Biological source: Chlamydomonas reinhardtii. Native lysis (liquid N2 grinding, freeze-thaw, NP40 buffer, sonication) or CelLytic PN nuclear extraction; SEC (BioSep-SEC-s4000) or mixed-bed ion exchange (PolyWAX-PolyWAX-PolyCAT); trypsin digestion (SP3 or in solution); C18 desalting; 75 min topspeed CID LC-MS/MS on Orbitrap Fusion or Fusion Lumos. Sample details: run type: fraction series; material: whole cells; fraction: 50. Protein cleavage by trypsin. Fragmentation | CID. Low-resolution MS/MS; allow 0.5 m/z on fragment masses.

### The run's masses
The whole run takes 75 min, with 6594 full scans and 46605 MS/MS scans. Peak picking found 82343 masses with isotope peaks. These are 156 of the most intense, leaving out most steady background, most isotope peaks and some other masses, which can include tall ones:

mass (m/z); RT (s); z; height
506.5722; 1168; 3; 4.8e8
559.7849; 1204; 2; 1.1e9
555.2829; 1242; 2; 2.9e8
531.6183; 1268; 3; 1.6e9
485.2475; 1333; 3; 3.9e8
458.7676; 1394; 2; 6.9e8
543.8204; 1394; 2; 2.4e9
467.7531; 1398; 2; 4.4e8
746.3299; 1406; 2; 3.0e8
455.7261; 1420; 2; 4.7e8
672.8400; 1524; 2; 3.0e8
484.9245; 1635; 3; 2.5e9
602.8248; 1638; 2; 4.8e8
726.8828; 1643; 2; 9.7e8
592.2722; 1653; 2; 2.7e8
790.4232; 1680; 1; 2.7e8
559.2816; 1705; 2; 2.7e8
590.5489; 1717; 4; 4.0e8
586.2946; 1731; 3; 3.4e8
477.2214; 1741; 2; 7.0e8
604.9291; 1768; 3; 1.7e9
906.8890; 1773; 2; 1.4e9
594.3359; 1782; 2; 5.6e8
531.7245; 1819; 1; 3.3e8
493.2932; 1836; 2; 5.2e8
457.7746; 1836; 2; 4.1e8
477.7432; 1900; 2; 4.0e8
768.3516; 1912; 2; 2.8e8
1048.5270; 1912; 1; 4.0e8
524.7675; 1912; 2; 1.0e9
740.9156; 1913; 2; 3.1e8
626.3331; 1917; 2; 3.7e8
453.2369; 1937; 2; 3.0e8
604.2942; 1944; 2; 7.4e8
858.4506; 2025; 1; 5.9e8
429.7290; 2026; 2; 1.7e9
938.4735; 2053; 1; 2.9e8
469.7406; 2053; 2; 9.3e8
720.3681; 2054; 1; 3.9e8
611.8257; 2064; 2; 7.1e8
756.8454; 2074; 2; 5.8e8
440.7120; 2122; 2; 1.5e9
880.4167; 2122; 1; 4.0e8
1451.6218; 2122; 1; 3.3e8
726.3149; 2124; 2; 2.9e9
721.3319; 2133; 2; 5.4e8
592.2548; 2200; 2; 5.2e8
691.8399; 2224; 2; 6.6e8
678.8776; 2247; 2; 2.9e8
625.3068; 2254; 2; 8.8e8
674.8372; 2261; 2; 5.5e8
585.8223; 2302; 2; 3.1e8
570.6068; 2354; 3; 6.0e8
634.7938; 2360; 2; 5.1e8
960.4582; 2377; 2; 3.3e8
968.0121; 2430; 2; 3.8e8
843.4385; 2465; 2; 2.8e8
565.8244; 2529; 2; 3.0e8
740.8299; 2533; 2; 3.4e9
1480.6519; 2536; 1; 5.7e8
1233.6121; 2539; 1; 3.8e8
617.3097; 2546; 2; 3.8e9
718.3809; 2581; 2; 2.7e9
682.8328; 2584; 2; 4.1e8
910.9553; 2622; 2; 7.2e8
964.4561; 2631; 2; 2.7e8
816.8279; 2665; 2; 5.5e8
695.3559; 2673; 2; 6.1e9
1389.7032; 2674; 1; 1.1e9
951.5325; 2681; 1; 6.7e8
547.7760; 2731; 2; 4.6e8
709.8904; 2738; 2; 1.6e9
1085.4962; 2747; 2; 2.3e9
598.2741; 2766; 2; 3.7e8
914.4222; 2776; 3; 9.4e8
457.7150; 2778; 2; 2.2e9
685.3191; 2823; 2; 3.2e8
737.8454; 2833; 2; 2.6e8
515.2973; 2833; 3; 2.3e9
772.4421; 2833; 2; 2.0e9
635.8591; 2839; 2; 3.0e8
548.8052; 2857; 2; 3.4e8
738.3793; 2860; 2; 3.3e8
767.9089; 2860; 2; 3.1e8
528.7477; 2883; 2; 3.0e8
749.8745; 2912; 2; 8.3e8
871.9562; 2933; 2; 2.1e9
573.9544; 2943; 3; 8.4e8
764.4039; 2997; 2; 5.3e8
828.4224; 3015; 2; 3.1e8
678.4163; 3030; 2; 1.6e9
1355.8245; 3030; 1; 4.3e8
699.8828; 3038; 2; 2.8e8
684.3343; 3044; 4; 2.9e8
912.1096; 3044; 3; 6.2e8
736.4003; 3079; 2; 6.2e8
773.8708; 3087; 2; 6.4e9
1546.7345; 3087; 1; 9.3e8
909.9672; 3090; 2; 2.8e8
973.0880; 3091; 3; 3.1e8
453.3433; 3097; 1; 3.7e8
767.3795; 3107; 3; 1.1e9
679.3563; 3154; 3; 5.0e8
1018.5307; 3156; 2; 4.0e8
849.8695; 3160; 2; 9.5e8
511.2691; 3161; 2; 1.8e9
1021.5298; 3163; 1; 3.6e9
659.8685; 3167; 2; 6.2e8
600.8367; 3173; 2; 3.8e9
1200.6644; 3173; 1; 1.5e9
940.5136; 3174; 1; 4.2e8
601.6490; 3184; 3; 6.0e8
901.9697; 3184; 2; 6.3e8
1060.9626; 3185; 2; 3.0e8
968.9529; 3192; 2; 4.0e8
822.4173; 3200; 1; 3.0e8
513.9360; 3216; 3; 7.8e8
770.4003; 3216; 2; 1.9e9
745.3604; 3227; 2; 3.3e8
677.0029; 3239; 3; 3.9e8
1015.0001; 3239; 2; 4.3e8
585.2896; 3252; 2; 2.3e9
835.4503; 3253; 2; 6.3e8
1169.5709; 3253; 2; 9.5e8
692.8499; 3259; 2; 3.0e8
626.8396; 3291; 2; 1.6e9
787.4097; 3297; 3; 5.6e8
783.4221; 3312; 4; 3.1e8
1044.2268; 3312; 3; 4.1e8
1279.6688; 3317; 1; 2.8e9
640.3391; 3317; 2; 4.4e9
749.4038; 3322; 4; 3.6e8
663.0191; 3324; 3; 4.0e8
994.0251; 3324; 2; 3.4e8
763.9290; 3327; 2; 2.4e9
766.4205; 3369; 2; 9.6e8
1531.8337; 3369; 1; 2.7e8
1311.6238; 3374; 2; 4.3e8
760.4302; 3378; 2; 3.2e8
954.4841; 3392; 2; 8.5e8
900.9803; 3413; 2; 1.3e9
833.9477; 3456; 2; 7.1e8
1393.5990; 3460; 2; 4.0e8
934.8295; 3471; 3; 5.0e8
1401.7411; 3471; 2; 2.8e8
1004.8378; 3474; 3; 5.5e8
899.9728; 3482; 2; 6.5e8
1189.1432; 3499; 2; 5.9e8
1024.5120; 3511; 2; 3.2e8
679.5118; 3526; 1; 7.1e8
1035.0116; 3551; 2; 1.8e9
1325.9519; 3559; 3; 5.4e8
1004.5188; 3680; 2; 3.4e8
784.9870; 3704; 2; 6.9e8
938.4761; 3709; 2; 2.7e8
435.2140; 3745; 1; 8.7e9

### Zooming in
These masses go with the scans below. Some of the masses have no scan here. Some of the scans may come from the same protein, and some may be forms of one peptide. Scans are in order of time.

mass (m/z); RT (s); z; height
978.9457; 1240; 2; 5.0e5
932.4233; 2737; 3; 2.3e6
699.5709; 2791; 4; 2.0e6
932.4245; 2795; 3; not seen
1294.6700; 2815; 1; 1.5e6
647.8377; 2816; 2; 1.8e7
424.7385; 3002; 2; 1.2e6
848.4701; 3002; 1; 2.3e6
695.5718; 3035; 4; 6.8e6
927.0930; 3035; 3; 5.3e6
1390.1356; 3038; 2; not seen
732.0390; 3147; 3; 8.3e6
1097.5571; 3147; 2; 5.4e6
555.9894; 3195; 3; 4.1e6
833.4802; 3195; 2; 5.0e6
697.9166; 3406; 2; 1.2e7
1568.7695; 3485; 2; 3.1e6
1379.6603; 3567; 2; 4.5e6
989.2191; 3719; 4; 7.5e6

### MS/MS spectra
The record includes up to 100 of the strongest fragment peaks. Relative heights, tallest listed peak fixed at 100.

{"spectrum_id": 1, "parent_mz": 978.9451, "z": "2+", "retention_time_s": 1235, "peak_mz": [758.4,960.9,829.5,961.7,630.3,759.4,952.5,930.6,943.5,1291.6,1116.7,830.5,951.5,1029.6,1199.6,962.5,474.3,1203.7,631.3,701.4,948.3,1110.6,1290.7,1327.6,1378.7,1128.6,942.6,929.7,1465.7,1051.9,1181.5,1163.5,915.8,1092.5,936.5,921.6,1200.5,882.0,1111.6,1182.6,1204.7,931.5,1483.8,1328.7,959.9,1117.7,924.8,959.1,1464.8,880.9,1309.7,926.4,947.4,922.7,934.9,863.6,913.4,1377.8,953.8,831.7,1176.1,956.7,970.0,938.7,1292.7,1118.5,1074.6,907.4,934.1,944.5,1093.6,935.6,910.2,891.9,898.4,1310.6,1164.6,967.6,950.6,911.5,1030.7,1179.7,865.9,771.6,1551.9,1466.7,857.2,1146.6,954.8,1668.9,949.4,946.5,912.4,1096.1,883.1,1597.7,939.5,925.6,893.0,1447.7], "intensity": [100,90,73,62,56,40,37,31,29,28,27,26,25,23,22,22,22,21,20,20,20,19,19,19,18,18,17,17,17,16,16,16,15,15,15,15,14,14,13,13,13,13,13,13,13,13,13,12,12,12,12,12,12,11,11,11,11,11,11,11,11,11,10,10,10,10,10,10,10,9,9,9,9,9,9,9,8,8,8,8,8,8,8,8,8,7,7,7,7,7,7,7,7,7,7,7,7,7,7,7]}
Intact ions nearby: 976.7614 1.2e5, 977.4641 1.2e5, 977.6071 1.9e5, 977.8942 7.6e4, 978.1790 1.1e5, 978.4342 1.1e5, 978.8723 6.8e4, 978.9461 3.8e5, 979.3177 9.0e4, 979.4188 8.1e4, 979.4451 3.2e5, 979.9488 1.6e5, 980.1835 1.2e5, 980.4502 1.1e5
Identified fragments: 474.3 [y5] | 630.3 [y7 +GV] | 701.4 [y8 +A] | 758.4 [y9 +G] | 829.5 [y10 +A] | 942.6 [y11 +L] | 1029.6 [y12 +S] | 1116.7 [y13 +S] | 1203.7 [y14 +S] | 1290.7 [y15 +S] | 1377.8 [y16 +S] | 1464.8 [y17 +S] | 1551.9 [y18 +S] | 863.6 [y20(2+) +SS] | 950.6 [y22(2+) +SS] | 1128.6 [b13] | 1199.6 [b14 +A] | 1327.6 [b16 +GA] | 1483.8 [b18 +GV] | 1597.7 [b19 +N] | 1668.9 [b20 +A] | 1447.7 [y17-NH3] | 911.5 [b11-NH3] | 1110.6 [b13-H2O] | 1181.5 [b14-H2O] | 1309.7 [b16-H2O] | 1465.7 [b18-H2O] | 970.0 [parent-H2O(2+)] | 631.3 [y7 isotope] | 759.4 [y9 isotope] | 830.5 [y10 isotope] | 1030.7 [y12 isotope] | 1111.6 [b13-H2O isotope] | 1117.7 [y13 isotope] | 1182.6 [b14-H2O isotope] | 1200.5 [b14 isotope] | 1204.7 [y14 isotope] | 1310.6 [b16-H2O isotope] | 1328.7 [b16 isotope]
Possible sequences: {"GSSSSSSSSSSSLAGAGVNAGGR": "secure"}

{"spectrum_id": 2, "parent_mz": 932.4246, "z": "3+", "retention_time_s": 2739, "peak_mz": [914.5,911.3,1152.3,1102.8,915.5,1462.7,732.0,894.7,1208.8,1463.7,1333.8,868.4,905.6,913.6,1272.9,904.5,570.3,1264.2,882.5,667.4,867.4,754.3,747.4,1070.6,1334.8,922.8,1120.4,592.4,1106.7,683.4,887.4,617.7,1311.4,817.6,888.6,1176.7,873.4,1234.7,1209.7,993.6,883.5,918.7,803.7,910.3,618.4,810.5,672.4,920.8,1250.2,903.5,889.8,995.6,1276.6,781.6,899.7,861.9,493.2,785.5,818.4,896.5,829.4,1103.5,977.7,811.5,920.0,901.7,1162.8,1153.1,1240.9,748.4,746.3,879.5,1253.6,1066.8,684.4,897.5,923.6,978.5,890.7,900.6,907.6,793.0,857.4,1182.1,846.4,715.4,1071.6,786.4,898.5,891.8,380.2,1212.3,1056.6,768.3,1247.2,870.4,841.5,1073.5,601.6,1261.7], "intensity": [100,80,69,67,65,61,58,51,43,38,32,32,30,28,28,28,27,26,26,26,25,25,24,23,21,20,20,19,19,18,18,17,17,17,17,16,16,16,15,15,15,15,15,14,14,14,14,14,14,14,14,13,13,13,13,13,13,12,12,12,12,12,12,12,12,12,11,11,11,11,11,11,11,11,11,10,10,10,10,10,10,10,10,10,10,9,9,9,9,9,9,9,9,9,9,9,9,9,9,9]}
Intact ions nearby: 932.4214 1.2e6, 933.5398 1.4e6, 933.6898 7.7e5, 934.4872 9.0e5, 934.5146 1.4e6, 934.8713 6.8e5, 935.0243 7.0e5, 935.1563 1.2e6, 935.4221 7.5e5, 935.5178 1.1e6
Identified fragments: 570.3 [y4] | 683.4 [y5 +L] | 754.3 [y6 +A] | 882.5 [y7 +Q] | 995.6 [y8 +L] | 1253.6 [y10 +EE] | 993.6 [y16(2+)] | 1102.8 [y18(2+) +AM(+15.99)] | 1152.3 [y19(2+) +V] | 1208.8 [y20(2+) +L] | 1272.9 [y21(2+) +Q] | 894.7 [y22(3+) +H] | 380.2 [b4] | 493.2 [b5 +L] | 592.4 [b6 +V] | 810.5 [b8 +AM(+15.99)] | 1182.1 [b21(2+)] | 1311.4 [b23(2+) +EE] | 684.4 [y5 isotope] | 883.5 [y7 isotope]
Possible sequences: {"GGHQLVAM(+15.99)DELMEDEELQALHEER": "uncertain", "GGHQLVAMDELM(+15.99)EDEELQALHEER": "outside chance"}

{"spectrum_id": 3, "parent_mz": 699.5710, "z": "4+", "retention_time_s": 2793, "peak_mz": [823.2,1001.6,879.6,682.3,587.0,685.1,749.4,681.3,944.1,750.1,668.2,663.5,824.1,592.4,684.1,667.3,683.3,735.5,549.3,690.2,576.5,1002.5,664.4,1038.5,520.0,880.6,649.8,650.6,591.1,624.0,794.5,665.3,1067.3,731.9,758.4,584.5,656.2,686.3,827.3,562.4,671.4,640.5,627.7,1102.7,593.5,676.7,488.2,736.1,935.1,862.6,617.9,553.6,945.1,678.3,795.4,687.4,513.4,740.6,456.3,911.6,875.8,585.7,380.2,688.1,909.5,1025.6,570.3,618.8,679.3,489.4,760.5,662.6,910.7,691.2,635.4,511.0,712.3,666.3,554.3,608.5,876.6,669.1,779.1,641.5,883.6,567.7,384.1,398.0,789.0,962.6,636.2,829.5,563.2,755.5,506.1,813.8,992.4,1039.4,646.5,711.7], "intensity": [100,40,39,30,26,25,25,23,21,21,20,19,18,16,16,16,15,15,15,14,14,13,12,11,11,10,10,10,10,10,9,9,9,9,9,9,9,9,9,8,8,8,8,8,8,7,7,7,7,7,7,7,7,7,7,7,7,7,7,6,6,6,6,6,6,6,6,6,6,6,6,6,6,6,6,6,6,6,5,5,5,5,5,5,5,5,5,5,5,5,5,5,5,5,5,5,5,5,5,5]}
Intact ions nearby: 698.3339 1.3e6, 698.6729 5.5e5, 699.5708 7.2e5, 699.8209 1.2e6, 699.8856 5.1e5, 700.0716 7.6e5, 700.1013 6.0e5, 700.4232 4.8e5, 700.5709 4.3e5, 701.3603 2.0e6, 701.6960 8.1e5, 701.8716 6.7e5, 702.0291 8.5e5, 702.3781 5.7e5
Identified fragments: 570.3 [y4] | 627.7 [y10(2+)] | 685.1 [y11(2+) +D] | 749.4 [y12(2+) +E] | 823.2 [y13(2+) +M(+15.99)] | 549.3 [y13(3+)] | 879.6 [y14(2+) +L] | 587.0 [y14(3+)] | 944.1 [y15(2+) +E] | 1001.6 [y16(2+) +D] | 668.2 [y16(3+)] | 1067.3 [y17(2+) +M] | 380.2 [b4] | 592.4 [b6 +LV] | 663.5 [b7 +A] | 794.5 [b8 +M] | 909.5 [b9 +D] | 1038.5 [b10 +E] | 520.0 [b10(2+)] | 576.5 [b11(2+) +L] | 649.8 [b12(2+) +M(+15.99)] | 593.5 [b6 isotope] | 1039.4 [b10 isotope]
Possible sequences: {"GGHQLVAMDELM(+15.99)EDEELQALHEER": "secure"}

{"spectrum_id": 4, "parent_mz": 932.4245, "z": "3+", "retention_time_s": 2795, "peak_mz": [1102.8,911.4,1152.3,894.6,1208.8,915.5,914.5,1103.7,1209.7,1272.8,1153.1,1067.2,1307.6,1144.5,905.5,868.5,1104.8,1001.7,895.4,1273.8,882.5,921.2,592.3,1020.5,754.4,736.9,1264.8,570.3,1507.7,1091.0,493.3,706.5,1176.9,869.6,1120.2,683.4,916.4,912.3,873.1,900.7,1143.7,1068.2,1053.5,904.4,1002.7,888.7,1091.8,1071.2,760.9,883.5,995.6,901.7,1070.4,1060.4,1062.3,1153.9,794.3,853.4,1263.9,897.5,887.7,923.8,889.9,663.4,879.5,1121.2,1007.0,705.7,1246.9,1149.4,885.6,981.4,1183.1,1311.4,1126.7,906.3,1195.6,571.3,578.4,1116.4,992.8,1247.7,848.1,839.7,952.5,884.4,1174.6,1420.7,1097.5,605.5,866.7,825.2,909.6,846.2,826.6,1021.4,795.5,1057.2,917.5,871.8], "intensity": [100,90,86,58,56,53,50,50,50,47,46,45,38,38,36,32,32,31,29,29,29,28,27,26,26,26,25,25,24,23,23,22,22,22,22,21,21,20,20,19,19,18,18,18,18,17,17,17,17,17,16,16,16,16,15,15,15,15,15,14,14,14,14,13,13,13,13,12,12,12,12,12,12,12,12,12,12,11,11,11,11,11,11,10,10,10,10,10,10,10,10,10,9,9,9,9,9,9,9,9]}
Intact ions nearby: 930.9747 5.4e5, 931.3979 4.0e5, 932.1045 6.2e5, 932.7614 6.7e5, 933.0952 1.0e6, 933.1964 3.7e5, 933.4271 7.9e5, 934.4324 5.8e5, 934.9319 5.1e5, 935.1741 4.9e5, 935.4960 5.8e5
The same neutral mass as scan 3, in a different charge state and at about the same time. The peaks in common include scan 3's b6, b7, b8, y4, y14(2+), y16(2+) and y17(2+).
Identified fragments: 570.3 [y4] | 683.4 [y5 +L] | 754.4 [y6 +A] | 882.5 [y7 +Q] | 995.6 [y8 +L] | 879.5 [y14(2+)] | 1001.7 [y16(2+) +DE] | 1067.2 [y17(2+) +M] | 1102.8 [y18(2+) +A] | 1152.3 [y19(2+) +V] | 1208.8 [y20(2+) +L] | 1272.8 [y21(2+) +Q] | 894.6 [y22(3+) +H] | 493.3 [b5] | 592.3 [b6 +V] | 663.4 [b7 +A] | 794.3 [b8 +M] | 1057.2 [b19(2+)] | 1246.9 [b22(2+) +LHE] | 1311.4 [b23(2+) +E] | 1020.5 [b10-H2O] | 571.3 [y4 isotope] | 795.5 [b8 isotope] | 883.5 [y7 isotope] | 1021.4 [b10-H2O isotope]
Possible sequences: {"GGHQLVAMDELM(+15.99)EDEELQALHEER": "secure"}

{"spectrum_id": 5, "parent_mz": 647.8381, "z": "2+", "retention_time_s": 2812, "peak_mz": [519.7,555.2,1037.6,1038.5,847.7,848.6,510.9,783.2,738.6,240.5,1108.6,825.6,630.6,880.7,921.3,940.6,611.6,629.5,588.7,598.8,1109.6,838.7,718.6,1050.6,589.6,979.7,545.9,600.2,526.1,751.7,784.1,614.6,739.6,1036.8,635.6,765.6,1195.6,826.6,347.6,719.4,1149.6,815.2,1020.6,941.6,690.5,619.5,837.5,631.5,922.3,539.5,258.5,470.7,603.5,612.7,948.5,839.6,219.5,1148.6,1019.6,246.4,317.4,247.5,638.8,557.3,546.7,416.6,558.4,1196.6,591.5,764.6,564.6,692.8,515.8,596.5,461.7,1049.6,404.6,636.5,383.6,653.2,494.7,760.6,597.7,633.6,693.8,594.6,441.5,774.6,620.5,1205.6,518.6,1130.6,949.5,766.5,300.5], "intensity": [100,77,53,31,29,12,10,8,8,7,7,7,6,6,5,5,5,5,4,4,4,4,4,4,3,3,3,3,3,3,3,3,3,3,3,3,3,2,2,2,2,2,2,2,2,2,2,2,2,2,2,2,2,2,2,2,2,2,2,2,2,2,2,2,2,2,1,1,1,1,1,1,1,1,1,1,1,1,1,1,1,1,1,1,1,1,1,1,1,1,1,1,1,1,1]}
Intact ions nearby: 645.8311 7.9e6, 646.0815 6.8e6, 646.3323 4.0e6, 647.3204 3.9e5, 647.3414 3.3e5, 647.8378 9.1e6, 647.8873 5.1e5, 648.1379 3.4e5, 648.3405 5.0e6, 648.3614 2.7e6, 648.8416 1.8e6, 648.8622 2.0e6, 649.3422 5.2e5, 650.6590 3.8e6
Identified fragments: 738.6 [y6] | 825.6 [y7 +S] | 940.6 [y8 +D] | 1037.6 [y9 +P] | 519.7 [y9(2+)] | 1108.6 [y10 +A] | 555.2 [y10(2+)] | 1195.6 [y11 +S] | 1020.6 [y9-NH3] | 783.2 [b8-H2O] | 739.6 [y6 isotope] | 784.1 [b8-H2O isotope] | 826.6 [y7 isotope] | 941.6 [y8 isotope] | 1038.5 [y9 isotope] | 1109.6 [y10 isotope] | 1196.6 [y11 isotope]
Possible sequences: {"VSAPDSPFFTVK": "secure"}

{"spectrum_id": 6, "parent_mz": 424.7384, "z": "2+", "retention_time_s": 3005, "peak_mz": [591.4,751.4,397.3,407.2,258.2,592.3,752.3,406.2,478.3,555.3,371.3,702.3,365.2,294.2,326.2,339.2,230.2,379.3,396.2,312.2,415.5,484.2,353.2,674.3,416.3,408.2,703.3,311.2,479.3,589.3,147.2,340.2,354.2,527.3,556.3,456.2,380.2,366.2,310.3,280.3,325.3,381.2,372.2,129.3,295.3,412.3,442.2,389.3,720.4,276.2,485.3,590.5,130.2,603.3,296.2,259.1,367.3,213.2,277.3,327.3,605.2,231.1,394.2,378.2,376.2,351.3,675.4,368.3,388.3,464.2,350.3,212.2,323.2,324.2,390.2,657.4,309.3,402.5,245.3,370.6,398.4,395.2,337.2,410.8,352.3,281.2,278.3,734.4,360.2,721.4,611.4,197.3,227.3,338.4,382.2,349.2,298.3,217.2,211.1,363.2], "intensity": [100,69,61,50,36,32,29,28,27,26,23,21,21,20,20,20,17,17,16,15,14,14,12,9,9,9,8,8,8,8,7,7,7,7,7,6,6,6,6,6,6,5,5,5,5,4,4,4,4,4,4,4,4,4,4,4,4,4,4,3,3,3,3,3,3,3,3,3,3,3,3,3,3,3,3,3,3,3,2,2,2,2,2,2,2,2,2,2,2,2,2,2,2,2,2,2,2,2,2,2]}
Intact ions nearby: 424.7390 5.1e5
Identified fragments: 147.2 [y1 +K] | 294.2 [y2 +F] | 365.2 [y3 +A] | 478.3 [y4 +I] | 591.4 [y5 +L] | 751.4 [y6 +C(+57.02)] | 258.2 [b2 +PC(+57.02)] | 371.3 [b3 +L] | 484.2 [b4 +I] | 555.3 [b5 +A] | 702.3 [b6 +F] | 734.4 [y6-NH3] | 353.2 [b3-H2O] | 230.2 [a2] | 674.3 [a6] | 366.2 [y3 isotope] | 372.2 [b3 isotope] | 479.3 [y4 isotope] | 485.3 [b4 isotope] | 556.3 [b5 isotope] | 592.3 [y5 isotope] | 703.3 [b6 isotope] | 752.3 [y6 isotope]
Possible sequences: {"PC(+57.02)LIAFK": "secure"}

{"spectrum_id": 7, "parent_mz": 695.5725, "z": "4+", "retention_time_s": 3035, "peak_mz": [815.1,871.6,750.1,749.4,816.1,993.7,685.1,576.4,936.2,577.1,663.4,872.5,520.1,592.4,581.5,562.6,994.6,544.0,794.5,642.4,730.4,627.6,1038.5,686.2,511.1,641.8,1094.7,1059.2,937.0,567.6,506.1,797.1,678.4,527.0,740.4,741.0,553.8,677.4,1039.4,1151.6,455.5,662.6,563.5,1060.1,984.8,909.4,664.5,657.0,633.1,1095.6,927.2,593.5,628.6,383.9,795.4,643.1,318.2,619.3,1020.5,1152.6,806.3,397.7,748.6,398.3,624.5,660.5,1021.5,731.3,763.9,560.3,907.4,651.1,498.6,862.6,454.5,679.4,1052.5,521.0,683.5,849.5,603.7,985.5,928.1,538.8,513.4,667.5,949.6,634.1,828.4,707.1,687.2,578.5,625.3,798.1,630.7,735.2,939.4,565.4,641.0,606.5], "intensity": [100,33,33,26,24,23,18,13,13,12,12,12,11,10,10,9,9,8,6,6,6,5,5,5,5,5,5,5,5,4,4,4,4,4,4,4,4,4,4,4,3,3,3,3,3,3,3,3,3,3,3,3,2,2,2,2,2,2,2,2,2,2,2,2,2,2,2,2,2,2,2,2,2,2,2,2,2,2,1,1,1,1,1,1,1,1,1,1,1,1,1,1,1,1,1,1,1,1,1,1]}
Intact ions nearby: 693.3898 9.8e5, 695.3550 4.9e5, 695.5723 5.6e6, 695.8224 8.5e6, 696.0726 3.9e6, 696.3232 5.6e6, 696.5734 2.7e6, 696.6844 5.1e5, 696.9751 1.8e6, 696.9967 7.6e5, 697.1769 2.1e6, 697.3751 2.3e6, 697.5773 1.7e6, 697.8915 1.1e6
Compared with scan 4, the neutral mass is about 15.99 Da lighter. Shared peaks include scan 4's b6, b7 and b8. Moved by the same mass, divided by the ion's charge: that scan's y14(2+) to 871.6, y16(2+) to 993.7, y17(2+) to 1059.2, y18(2+) to 1094.7.
Identified fragments: 685.1 [y11(2+)] | 749.4 [y12(2+) +E] | 815.1 [y13(2+) +M] | 544.0 [y13(3+)] | 871.6 [y14(2+) +L] | 581.5 [y14(3+)] | 936.2 [y15(2+) +E] | 993.7 [y16(2+) +D] | 1059.2 [y17(2+) +M] | 1094.7 [y18(2+) +A] | 592.4 [b6] | 663.4 [b7 +A] | 794.5 [b8 +M] | 909.4 [b9 +D] | 1038.5 [b10 +E] | 520.1 [b10(2+)] | 1151.6 [b11 +L] | 576.4 [b11(2+)] | 1020.5 [b10-H2O] | 593.5 [b6 isotope] | 664.5 [b7 isotope] | 795.4 [b8 isotope] | 1039.4 [b10 isotope] | 1152.6 [b11 isotope]
Possible sequences: {"GGHQLVAMDELMEDEELQALHEER": "secure"}

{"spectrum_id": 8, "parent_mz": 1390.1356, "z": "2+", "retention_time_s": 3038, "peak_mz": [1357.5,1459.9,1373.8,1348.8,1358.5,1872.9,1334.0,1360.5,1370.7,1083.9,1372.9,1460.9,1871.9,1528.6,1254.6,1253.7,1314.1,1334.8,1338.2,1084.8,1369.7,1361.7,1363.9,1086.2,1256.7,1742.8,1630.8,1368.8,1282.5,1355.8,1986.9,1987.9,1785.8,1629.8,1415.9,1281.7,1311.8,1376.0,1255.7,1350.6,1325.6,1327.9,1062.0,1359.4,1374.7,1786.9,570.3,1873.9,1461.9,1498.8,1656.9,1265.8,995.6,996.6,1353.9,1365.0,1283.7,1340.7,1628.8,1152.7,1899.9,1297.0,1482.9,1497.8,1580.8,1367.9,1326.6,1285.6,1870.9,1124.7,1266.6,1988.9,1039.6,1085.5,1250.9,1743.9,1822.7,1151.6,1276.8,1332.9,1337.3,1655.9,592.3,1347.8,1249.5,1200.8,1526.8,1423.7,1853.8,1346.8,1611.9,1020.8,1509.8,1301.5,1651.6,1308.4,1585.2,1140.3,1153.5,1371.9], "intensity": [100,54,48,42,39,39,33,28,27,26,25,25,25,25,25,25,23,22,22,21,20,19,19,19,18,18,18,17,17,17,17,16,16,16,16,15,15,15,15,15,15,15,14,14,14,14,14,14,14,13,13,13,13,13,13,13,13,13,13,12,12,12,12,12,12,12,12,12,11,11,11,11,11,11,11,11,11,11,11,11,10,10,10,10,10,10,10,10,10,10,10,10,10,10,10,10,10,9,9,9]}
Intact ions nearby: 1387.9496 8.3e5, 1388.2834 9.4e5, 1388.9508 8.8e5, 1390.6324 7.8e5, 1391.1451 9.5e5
Relative to scan 4, the neutral mass is about 16.00 Da lighter. The peaks in common include scan 4's b6, y4 and y8. Moved by the same mass, divided by the ion's charge: scan 4's y20(2+) to 1200.8.
Identified fragments: 570.3 [y4] | 995.6 [y8] | 1124.7 [y9 +E] | 1253.7 [y10 +E] | 1368.8 [y11 +D] | 1497.8 [y12 +E] | 1628.8 [y13 +M] | 1870.9 [y15 +EL] | 1200.8 [y20(2+)] | 1361.7 [y23(2+) +GHQ] | 592.3 [b6] | 1151.6 [b11] | 1282.5 [b12 +M] | 1526.8 [b14 +ED] | 1655.9 [b15 +E] | 1350.6 [y11-H2O] | 1853.8 [y15-NH3] | 1283.7 [b12 isotope] | 1629.8 [y13 isotope] | 1656.9 [b15 isotope]
Possible sequences: {"GGHQLVAMDELMEDEELQALHEER": "probable"}

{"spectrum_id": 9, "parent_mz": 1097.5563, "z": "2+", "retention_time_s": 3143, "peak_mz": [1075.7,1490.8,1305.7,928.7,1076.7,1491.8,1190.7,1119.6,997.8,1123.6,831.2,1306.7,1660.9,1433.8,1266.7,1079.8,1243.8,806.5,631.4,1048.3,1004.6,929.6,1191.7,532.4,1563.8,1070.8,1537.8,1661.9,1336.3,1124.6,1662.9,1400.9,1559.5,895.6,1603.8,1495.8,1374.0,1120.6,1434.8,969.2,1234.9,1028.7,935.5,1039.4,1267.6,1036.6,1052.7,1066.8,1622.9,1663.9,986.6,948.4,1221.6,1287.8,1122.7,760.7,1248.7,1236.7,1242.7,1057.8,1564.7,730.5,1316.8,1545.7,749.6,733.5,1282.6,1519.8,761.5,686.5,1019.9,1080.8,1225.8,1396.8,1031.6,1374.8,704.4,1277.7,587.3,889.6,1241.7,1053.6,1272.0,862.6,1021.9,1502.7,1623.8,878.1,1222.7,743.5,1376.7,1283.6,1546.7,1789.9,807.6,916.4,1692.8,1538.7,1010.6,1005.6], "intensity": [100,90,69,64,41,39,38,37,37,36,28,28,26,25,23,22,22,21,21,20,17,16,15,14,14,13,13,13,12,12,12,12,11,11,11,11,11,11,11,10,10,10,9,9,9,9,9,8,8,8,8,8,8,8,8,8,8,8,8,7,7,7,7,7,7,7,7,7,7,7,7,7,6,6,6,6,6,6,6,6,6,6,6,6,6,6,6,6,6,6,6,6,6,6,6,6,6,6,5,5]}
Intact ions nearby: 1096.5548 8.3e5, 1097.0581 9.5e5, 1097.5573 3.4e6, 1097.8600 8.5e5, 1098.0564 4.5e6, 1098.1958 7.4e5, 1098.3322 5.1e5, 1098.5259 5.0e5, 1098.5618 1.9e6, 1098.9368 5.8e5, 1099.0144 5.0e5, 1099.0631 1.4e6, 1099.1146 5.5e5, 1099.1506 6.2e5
Identified fragments: 532.4 [y4] | 631.4 [y5 +V] | 730.5 [y6 +V] | 928.7 [y8 +PT] | 1075.7 [y9 +F] | 1190.7 [y10 +D] | 1305.7 [y11 +D] | 1433.8 [y12 +K] | 1490.8 [y13 +G] | 1603.8 [y14 +L] | 1660.9 [y15 +G] | 831.2 [y15(2+)] | 1789.9 [y16 +E] | 895.6 [y16(2+)] | 969.2 [y17(2+) +F] | 997.8 [y18(2+) +G] | 1048.3 [y19(2+) +T] | 704.4 [b7] | 761.5 [b8 +G] | 889.6 [b9 +K] | 1004.6 [b10 +D] | 1119.6 [b11 +D] | 1266.7 [b12 +F] | 1563.8 [b15 +PTV] | 1287.8 [y11-H2O] | 686.5 [b7-H2O] | 743.5 [b8-H2O] | 986.6 [b10-H2O] | 1248.7 [b12-H2O] | 733.5 [a8] | 929.6 [y8 isotope] | 1005.6 [b10 isotope] | 1076.7 [y9 isotope] | 1120.6 [b11 isotope] | 1191.7 [y10 isotope] | 1267.6 [b12 isotope] | 1306.7 [y11 isotope] | 1434.8 [y12 isotope] | 1491.8 [y13 isotope] | 1564.7 [b15 isotope] | 1661.9 [y15 isotope]
Possible sequences: {"VTGFEGLGKDDFPTVVLEDR": "secure"}

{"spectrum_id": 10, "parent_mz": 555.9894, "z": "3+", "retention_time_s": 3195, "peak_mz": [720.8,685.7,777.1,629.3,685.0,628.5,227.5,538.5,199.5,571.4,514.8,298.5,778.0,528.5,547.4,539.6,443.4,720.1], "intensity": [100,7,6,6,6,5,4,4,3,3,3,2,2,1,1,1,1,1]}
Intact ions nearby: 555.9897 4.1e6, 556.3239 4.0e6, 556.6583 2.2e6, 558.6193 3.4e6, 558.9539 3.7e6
Identified fragments: 628.5 [y10(2+)] | 685.0 [y11(2+) +L] | 720.8 [y12(2+) +A] | 777.1 [y13(2+) +L]
Possible sequences: {"LLALDIIELPERDR": "probable"}

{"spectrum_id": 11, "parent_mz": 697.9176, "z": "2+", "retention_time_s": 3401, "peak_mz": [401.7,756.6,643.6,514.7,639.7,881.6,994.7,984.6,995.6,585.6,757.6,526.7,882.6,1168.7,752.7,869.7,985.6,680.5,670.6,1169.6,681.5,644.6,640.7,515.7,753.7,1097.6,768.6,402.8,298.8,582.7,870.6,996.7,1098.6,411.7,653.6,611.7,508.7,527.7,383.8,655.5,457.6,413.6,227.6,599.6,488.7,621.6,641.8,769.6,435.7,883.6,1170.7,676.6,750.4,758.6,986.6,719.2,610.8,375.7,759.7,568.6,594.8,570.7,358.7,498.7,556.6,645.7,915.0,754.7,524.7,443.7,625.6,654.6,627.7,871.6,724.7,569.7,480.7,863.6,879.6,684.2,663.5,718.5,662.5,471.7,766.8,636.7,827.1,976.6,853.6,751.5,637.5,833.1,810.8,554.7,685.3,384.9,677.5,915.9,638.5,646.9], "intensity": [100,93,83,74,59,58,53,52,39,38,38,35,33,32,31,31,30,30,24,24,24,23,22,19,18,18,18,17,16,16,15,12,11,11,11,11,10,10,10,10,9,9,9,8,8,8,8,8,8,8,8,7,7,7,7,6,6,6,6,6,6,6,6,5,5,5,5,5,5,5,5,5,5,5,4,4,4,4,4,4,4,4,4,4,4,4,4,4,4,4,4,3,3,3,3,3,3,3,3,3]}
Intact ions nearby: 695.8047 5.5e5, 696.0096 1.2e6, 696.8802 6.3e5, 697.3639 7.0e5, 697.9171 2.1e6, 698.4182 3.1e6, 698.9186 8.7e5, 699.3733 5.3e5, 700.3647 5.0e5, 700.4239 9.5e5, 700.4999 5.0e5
Identified fragments: 514.7 [y4] | 643.6 [y5 +E] | 756.6 [y6 +I] | 869.7 [y7 +I] | 984.6 [y8 +D] | 1097.6 [y9 +L] | 1168.7 [y10 +A] | 411.7 [b4] | 526.7 [b5 +D] | 639.7 [b6 +I] | 752.7 [b7 +I] | 881.6 [b8 +E] | 994.7 [b9 +L] | 625.6 [y5-H2O] | 621.6 [b6-H2O] | 863.6 [b8-H2O] | 515.7 [y4 isotope] | 527.7 [b5 isotope] | 640.7 [b6 isotope] | 644.6 [y5 isotope] | 753.7 [b7 isotope] | 757.6 [y6 isotope] | 870.6 [y7 isotope] | 882.6 [b8 isotope] | 985.6 [y8 isotope] | 995.6 [b9 isotope] | 1098.6 [y9 isotope] | 1169.6 [y10 isotope]
Possible sequences: {"LLALDIIELPER": "secure"}

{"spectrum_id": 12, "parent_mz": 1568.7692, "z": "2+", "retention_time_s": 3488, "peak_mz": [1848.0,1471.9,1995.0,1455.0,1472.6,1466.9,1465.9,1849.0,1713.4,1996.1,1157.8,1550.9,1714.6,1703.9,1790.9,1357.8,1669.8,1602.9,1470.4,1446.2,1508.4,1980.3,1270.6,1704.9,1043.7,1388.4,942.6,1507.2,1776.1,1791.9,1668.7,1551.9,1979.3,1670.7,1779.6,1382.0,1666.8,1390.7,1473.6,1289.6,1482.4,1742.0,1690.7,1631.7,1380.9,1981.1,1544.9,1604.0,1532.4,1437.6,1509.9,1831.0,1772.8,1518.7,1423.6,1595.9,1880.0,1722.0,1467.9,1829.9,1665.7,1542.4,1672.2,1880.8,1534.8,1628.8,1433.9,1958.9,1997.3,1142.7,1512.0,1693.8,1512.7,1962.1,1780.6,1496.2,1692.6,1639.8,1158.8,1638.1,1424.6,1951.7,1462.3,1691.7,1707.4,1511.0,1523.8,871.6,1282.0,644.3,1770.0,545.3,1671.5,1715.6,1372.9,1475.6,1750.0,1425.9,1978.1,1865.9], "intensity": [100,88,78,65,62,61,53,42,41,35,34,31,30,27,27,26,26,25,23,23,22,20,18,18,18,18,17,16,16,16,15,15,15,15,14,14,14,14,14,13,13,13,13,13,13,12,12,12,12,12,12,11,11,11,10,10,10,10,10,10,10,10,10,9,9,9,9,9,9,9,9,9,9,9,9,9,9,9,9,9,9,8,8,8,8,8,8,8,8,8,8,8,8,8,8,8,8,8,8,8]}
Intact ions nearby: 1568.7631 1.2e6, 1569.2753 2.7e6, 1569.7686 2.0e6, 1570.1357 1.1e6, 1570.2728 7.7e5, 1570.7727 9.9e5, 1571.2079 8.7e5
Identified fragments: 545.3 [y5] | 871.6 [y8 +QVV] | 942.6 [y9 +A] | 1043.7 [y10 +T] | 1157.8 [y11 +N] | 1270.6 [y12 +I] | 1357.8 [y13 +S] | 1471.9 [y14 +N] | 1602.9 [y15 +M] | 1703.9 [y16 +T] | 1790.9 [y17 +S] | 1848.0 [y18 +G] | 1995.0 [y19 +F] | 1390.7 [y27(2+)] | 1455.0 [y28(2+) +K] | 1142.7 [b11] | 1289.6 [b12 +F] | 1534.8 [b15 +GST] | 1665.7 [b16 +M] | 1978.1 [y19-NH3] | 644.3 [y6 or a6] | 1158.8 [y11 isotope] | 1604.0 [y15 isotope] | 1704.9 [y16 isotope] | 1791.9 [y17 isotope] | 1849.0 [y18 isotope] | 1996.1 [y19 isotope]
Possible sequences: {"(+42.01)-ADKPFAEQAAAFGSTMNSINTAQVVEAAVR": "secure"}

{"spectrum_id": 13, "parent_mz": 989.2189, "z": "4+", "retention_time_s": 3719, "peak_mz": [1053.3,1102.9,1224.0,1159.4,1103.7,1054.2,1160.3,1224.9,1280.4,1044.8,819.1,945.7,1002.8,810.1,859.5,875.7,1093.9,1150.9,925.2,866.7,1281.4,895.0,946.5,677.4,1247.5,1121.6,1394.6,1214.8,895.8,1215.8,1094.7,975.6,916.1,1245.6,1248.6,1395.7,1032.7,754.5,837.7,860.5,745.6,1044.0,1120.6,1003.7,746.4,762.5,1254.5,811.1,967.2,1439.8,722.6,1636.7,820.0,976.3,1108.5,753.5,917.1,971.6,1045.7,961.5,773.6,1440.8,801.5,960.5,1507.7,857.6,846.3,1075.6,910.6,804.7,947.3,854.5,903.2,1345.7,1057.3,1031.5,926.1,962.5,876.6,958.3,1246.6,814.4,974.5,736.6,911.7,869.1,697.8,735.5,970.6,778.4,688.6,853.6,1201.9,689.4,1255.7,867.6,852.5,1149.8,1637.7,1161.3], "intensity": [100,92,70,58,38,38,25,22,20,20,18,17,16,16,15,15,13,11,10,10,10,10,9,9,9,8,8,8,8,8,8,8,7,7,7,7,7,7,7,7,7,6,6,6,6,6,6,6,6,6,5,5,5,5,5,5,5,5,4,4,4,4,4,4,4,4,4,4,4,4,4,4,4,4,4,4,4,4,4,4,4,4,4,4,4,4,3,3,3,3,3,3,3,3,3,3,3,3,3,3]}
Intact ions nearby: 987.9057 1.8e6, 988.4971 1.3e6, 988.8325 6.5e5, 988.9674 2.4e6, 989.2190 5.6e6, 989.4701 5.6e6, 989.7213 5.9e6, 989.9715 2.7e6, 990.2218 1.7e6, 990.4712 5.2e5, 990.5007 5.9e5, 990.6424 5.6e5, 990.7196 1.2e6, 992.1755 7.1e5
Identified fragments: 677.4 [y5] | 814.4 [y6 +H] | 961.5 [y7 +F] | 1108.5 [y8 +F] | 1245.6 [y9 +H] | 895.0 [y14(2+)] | 945.7 [y15(2+) +T] | 1002.8 [y16(2+) +N] | 1053.3 [y17(2+) +T] | 1102.9 [y18(2+) +V] | 1159.4 [y19(2+) +I] | 1224.0 [y20(2+) +E] | 1280.4 [y21(2+) +L] | 859.5 [b8] | 1075.6 [b10 +SE] | 1247.5 [b12 +GD] | 1394.6 [b13 +F] | 1507.7 [b14 +L] | 1636.7 [b15 +E] | 819.1 [b15(2+)] | 875.7 [b16(2+) +I] | 925.2 [b17(2+) +V] | 1214.8 [y20-H2O(2+)] | 860.5 [b8 isotope] | 1246.6 [y9 isotope] | 1248.6 [b12 isotope] | 1395.7 [b13 isotope] | 1637.7 [b15 isotope]
Possible sequences: {"GHGTYTEISEGDFLEIVTNTDMVVVHFFHPEFER with an M+1 precursor": "probable"}

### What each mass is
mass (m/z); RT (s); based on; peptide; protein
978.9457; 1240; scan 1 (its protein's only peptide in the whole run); GSSSSSSSSSSSLAGAGVNAGGR; RCK N-terminal domain-containing protein (A0A2K3DE27) (rests on one peptide)
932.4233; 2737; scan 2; GGHQLVAM(+15.99)DELMEDEELQALHEER (site uncertain); Uncharacterized protein (A8JIF2)
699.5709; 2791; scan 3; GGHQLVAMDELM(+15.99)EDEELQALHEER; Uncharacterized protein (A8JIF2)
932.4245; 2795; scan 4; GGHQLVAMDELM(+15.99)EDEELQALHEER; Uncharacterized protein (A8JIF2)
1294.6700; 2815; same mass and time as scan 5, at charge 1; VSAPDSPFFTVK; Uncharacterized protein (A8JIF2)
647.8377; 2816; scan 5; VSAPDSPFFTVK; Uncharacterized protein (A8JIF2)
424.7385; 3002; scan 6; PC(+57.02)LIAFK; Uncharacterized protein (A8JIF2)
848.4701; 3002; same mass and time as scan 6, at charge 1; PC(+57.02)LIAFK; Uncharacterized protein (A8JIF2)
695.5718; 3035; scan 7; GGHQLVAMDELMEDEELQALHEER; Uncharacterized protein (A8JIF2)
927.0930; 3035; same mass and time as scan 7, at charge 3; GGHQLVAMDELMEDEELQALHEER; Uncharacterized protein (A8JIF2)
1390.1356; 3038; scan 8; GGHQLVAMDELMEDEELQALHEER; Uncharacterized protein (A8JIF2)
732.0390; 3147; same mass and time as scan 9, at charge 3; VTGFEGLGKDDFPTVVLEDR; Uncharacterized protein (A8JIF2)
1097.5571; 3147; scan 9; VTGFEGLGKDDFPTVVLEDR; Uncharacterized protein (A8JIF2)
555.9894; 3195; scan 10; LLALDIIELPERDR; Uncharacterized protein (A8JIF2)
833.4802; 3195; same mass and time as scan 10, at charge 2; LLALDIIELPERDR; Uncharacterized protein (A8JIF2)
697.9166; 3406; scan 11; LLALDIIELPER; Uncharacterized protein (A8JIF2)
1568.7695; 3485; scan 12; (+42.01)-ADKPFAEQAAAFGSTMNSINTAQVVEAAVR; Uncharacterized protein (A8JIF2)
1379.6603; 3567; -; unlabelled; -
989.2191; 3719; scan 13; GHGTYTEISEGDFLEIVTNTDMVVVHFFHPEFER with an M+1 precursor; Uncharacterized protein (A8JIF2)

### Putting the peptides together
- Scans 2, 3, 4, 5, 6, 7, 8, 9, 10, 11, 12 and 13: 8 peptides of Uncharacterized protein (CHLRE_17g717750v5, A8JIF2). These scans cover residues 2-31, 47-70, 88-121, 144-155, 162-168 and 176-209 of its 240 residues.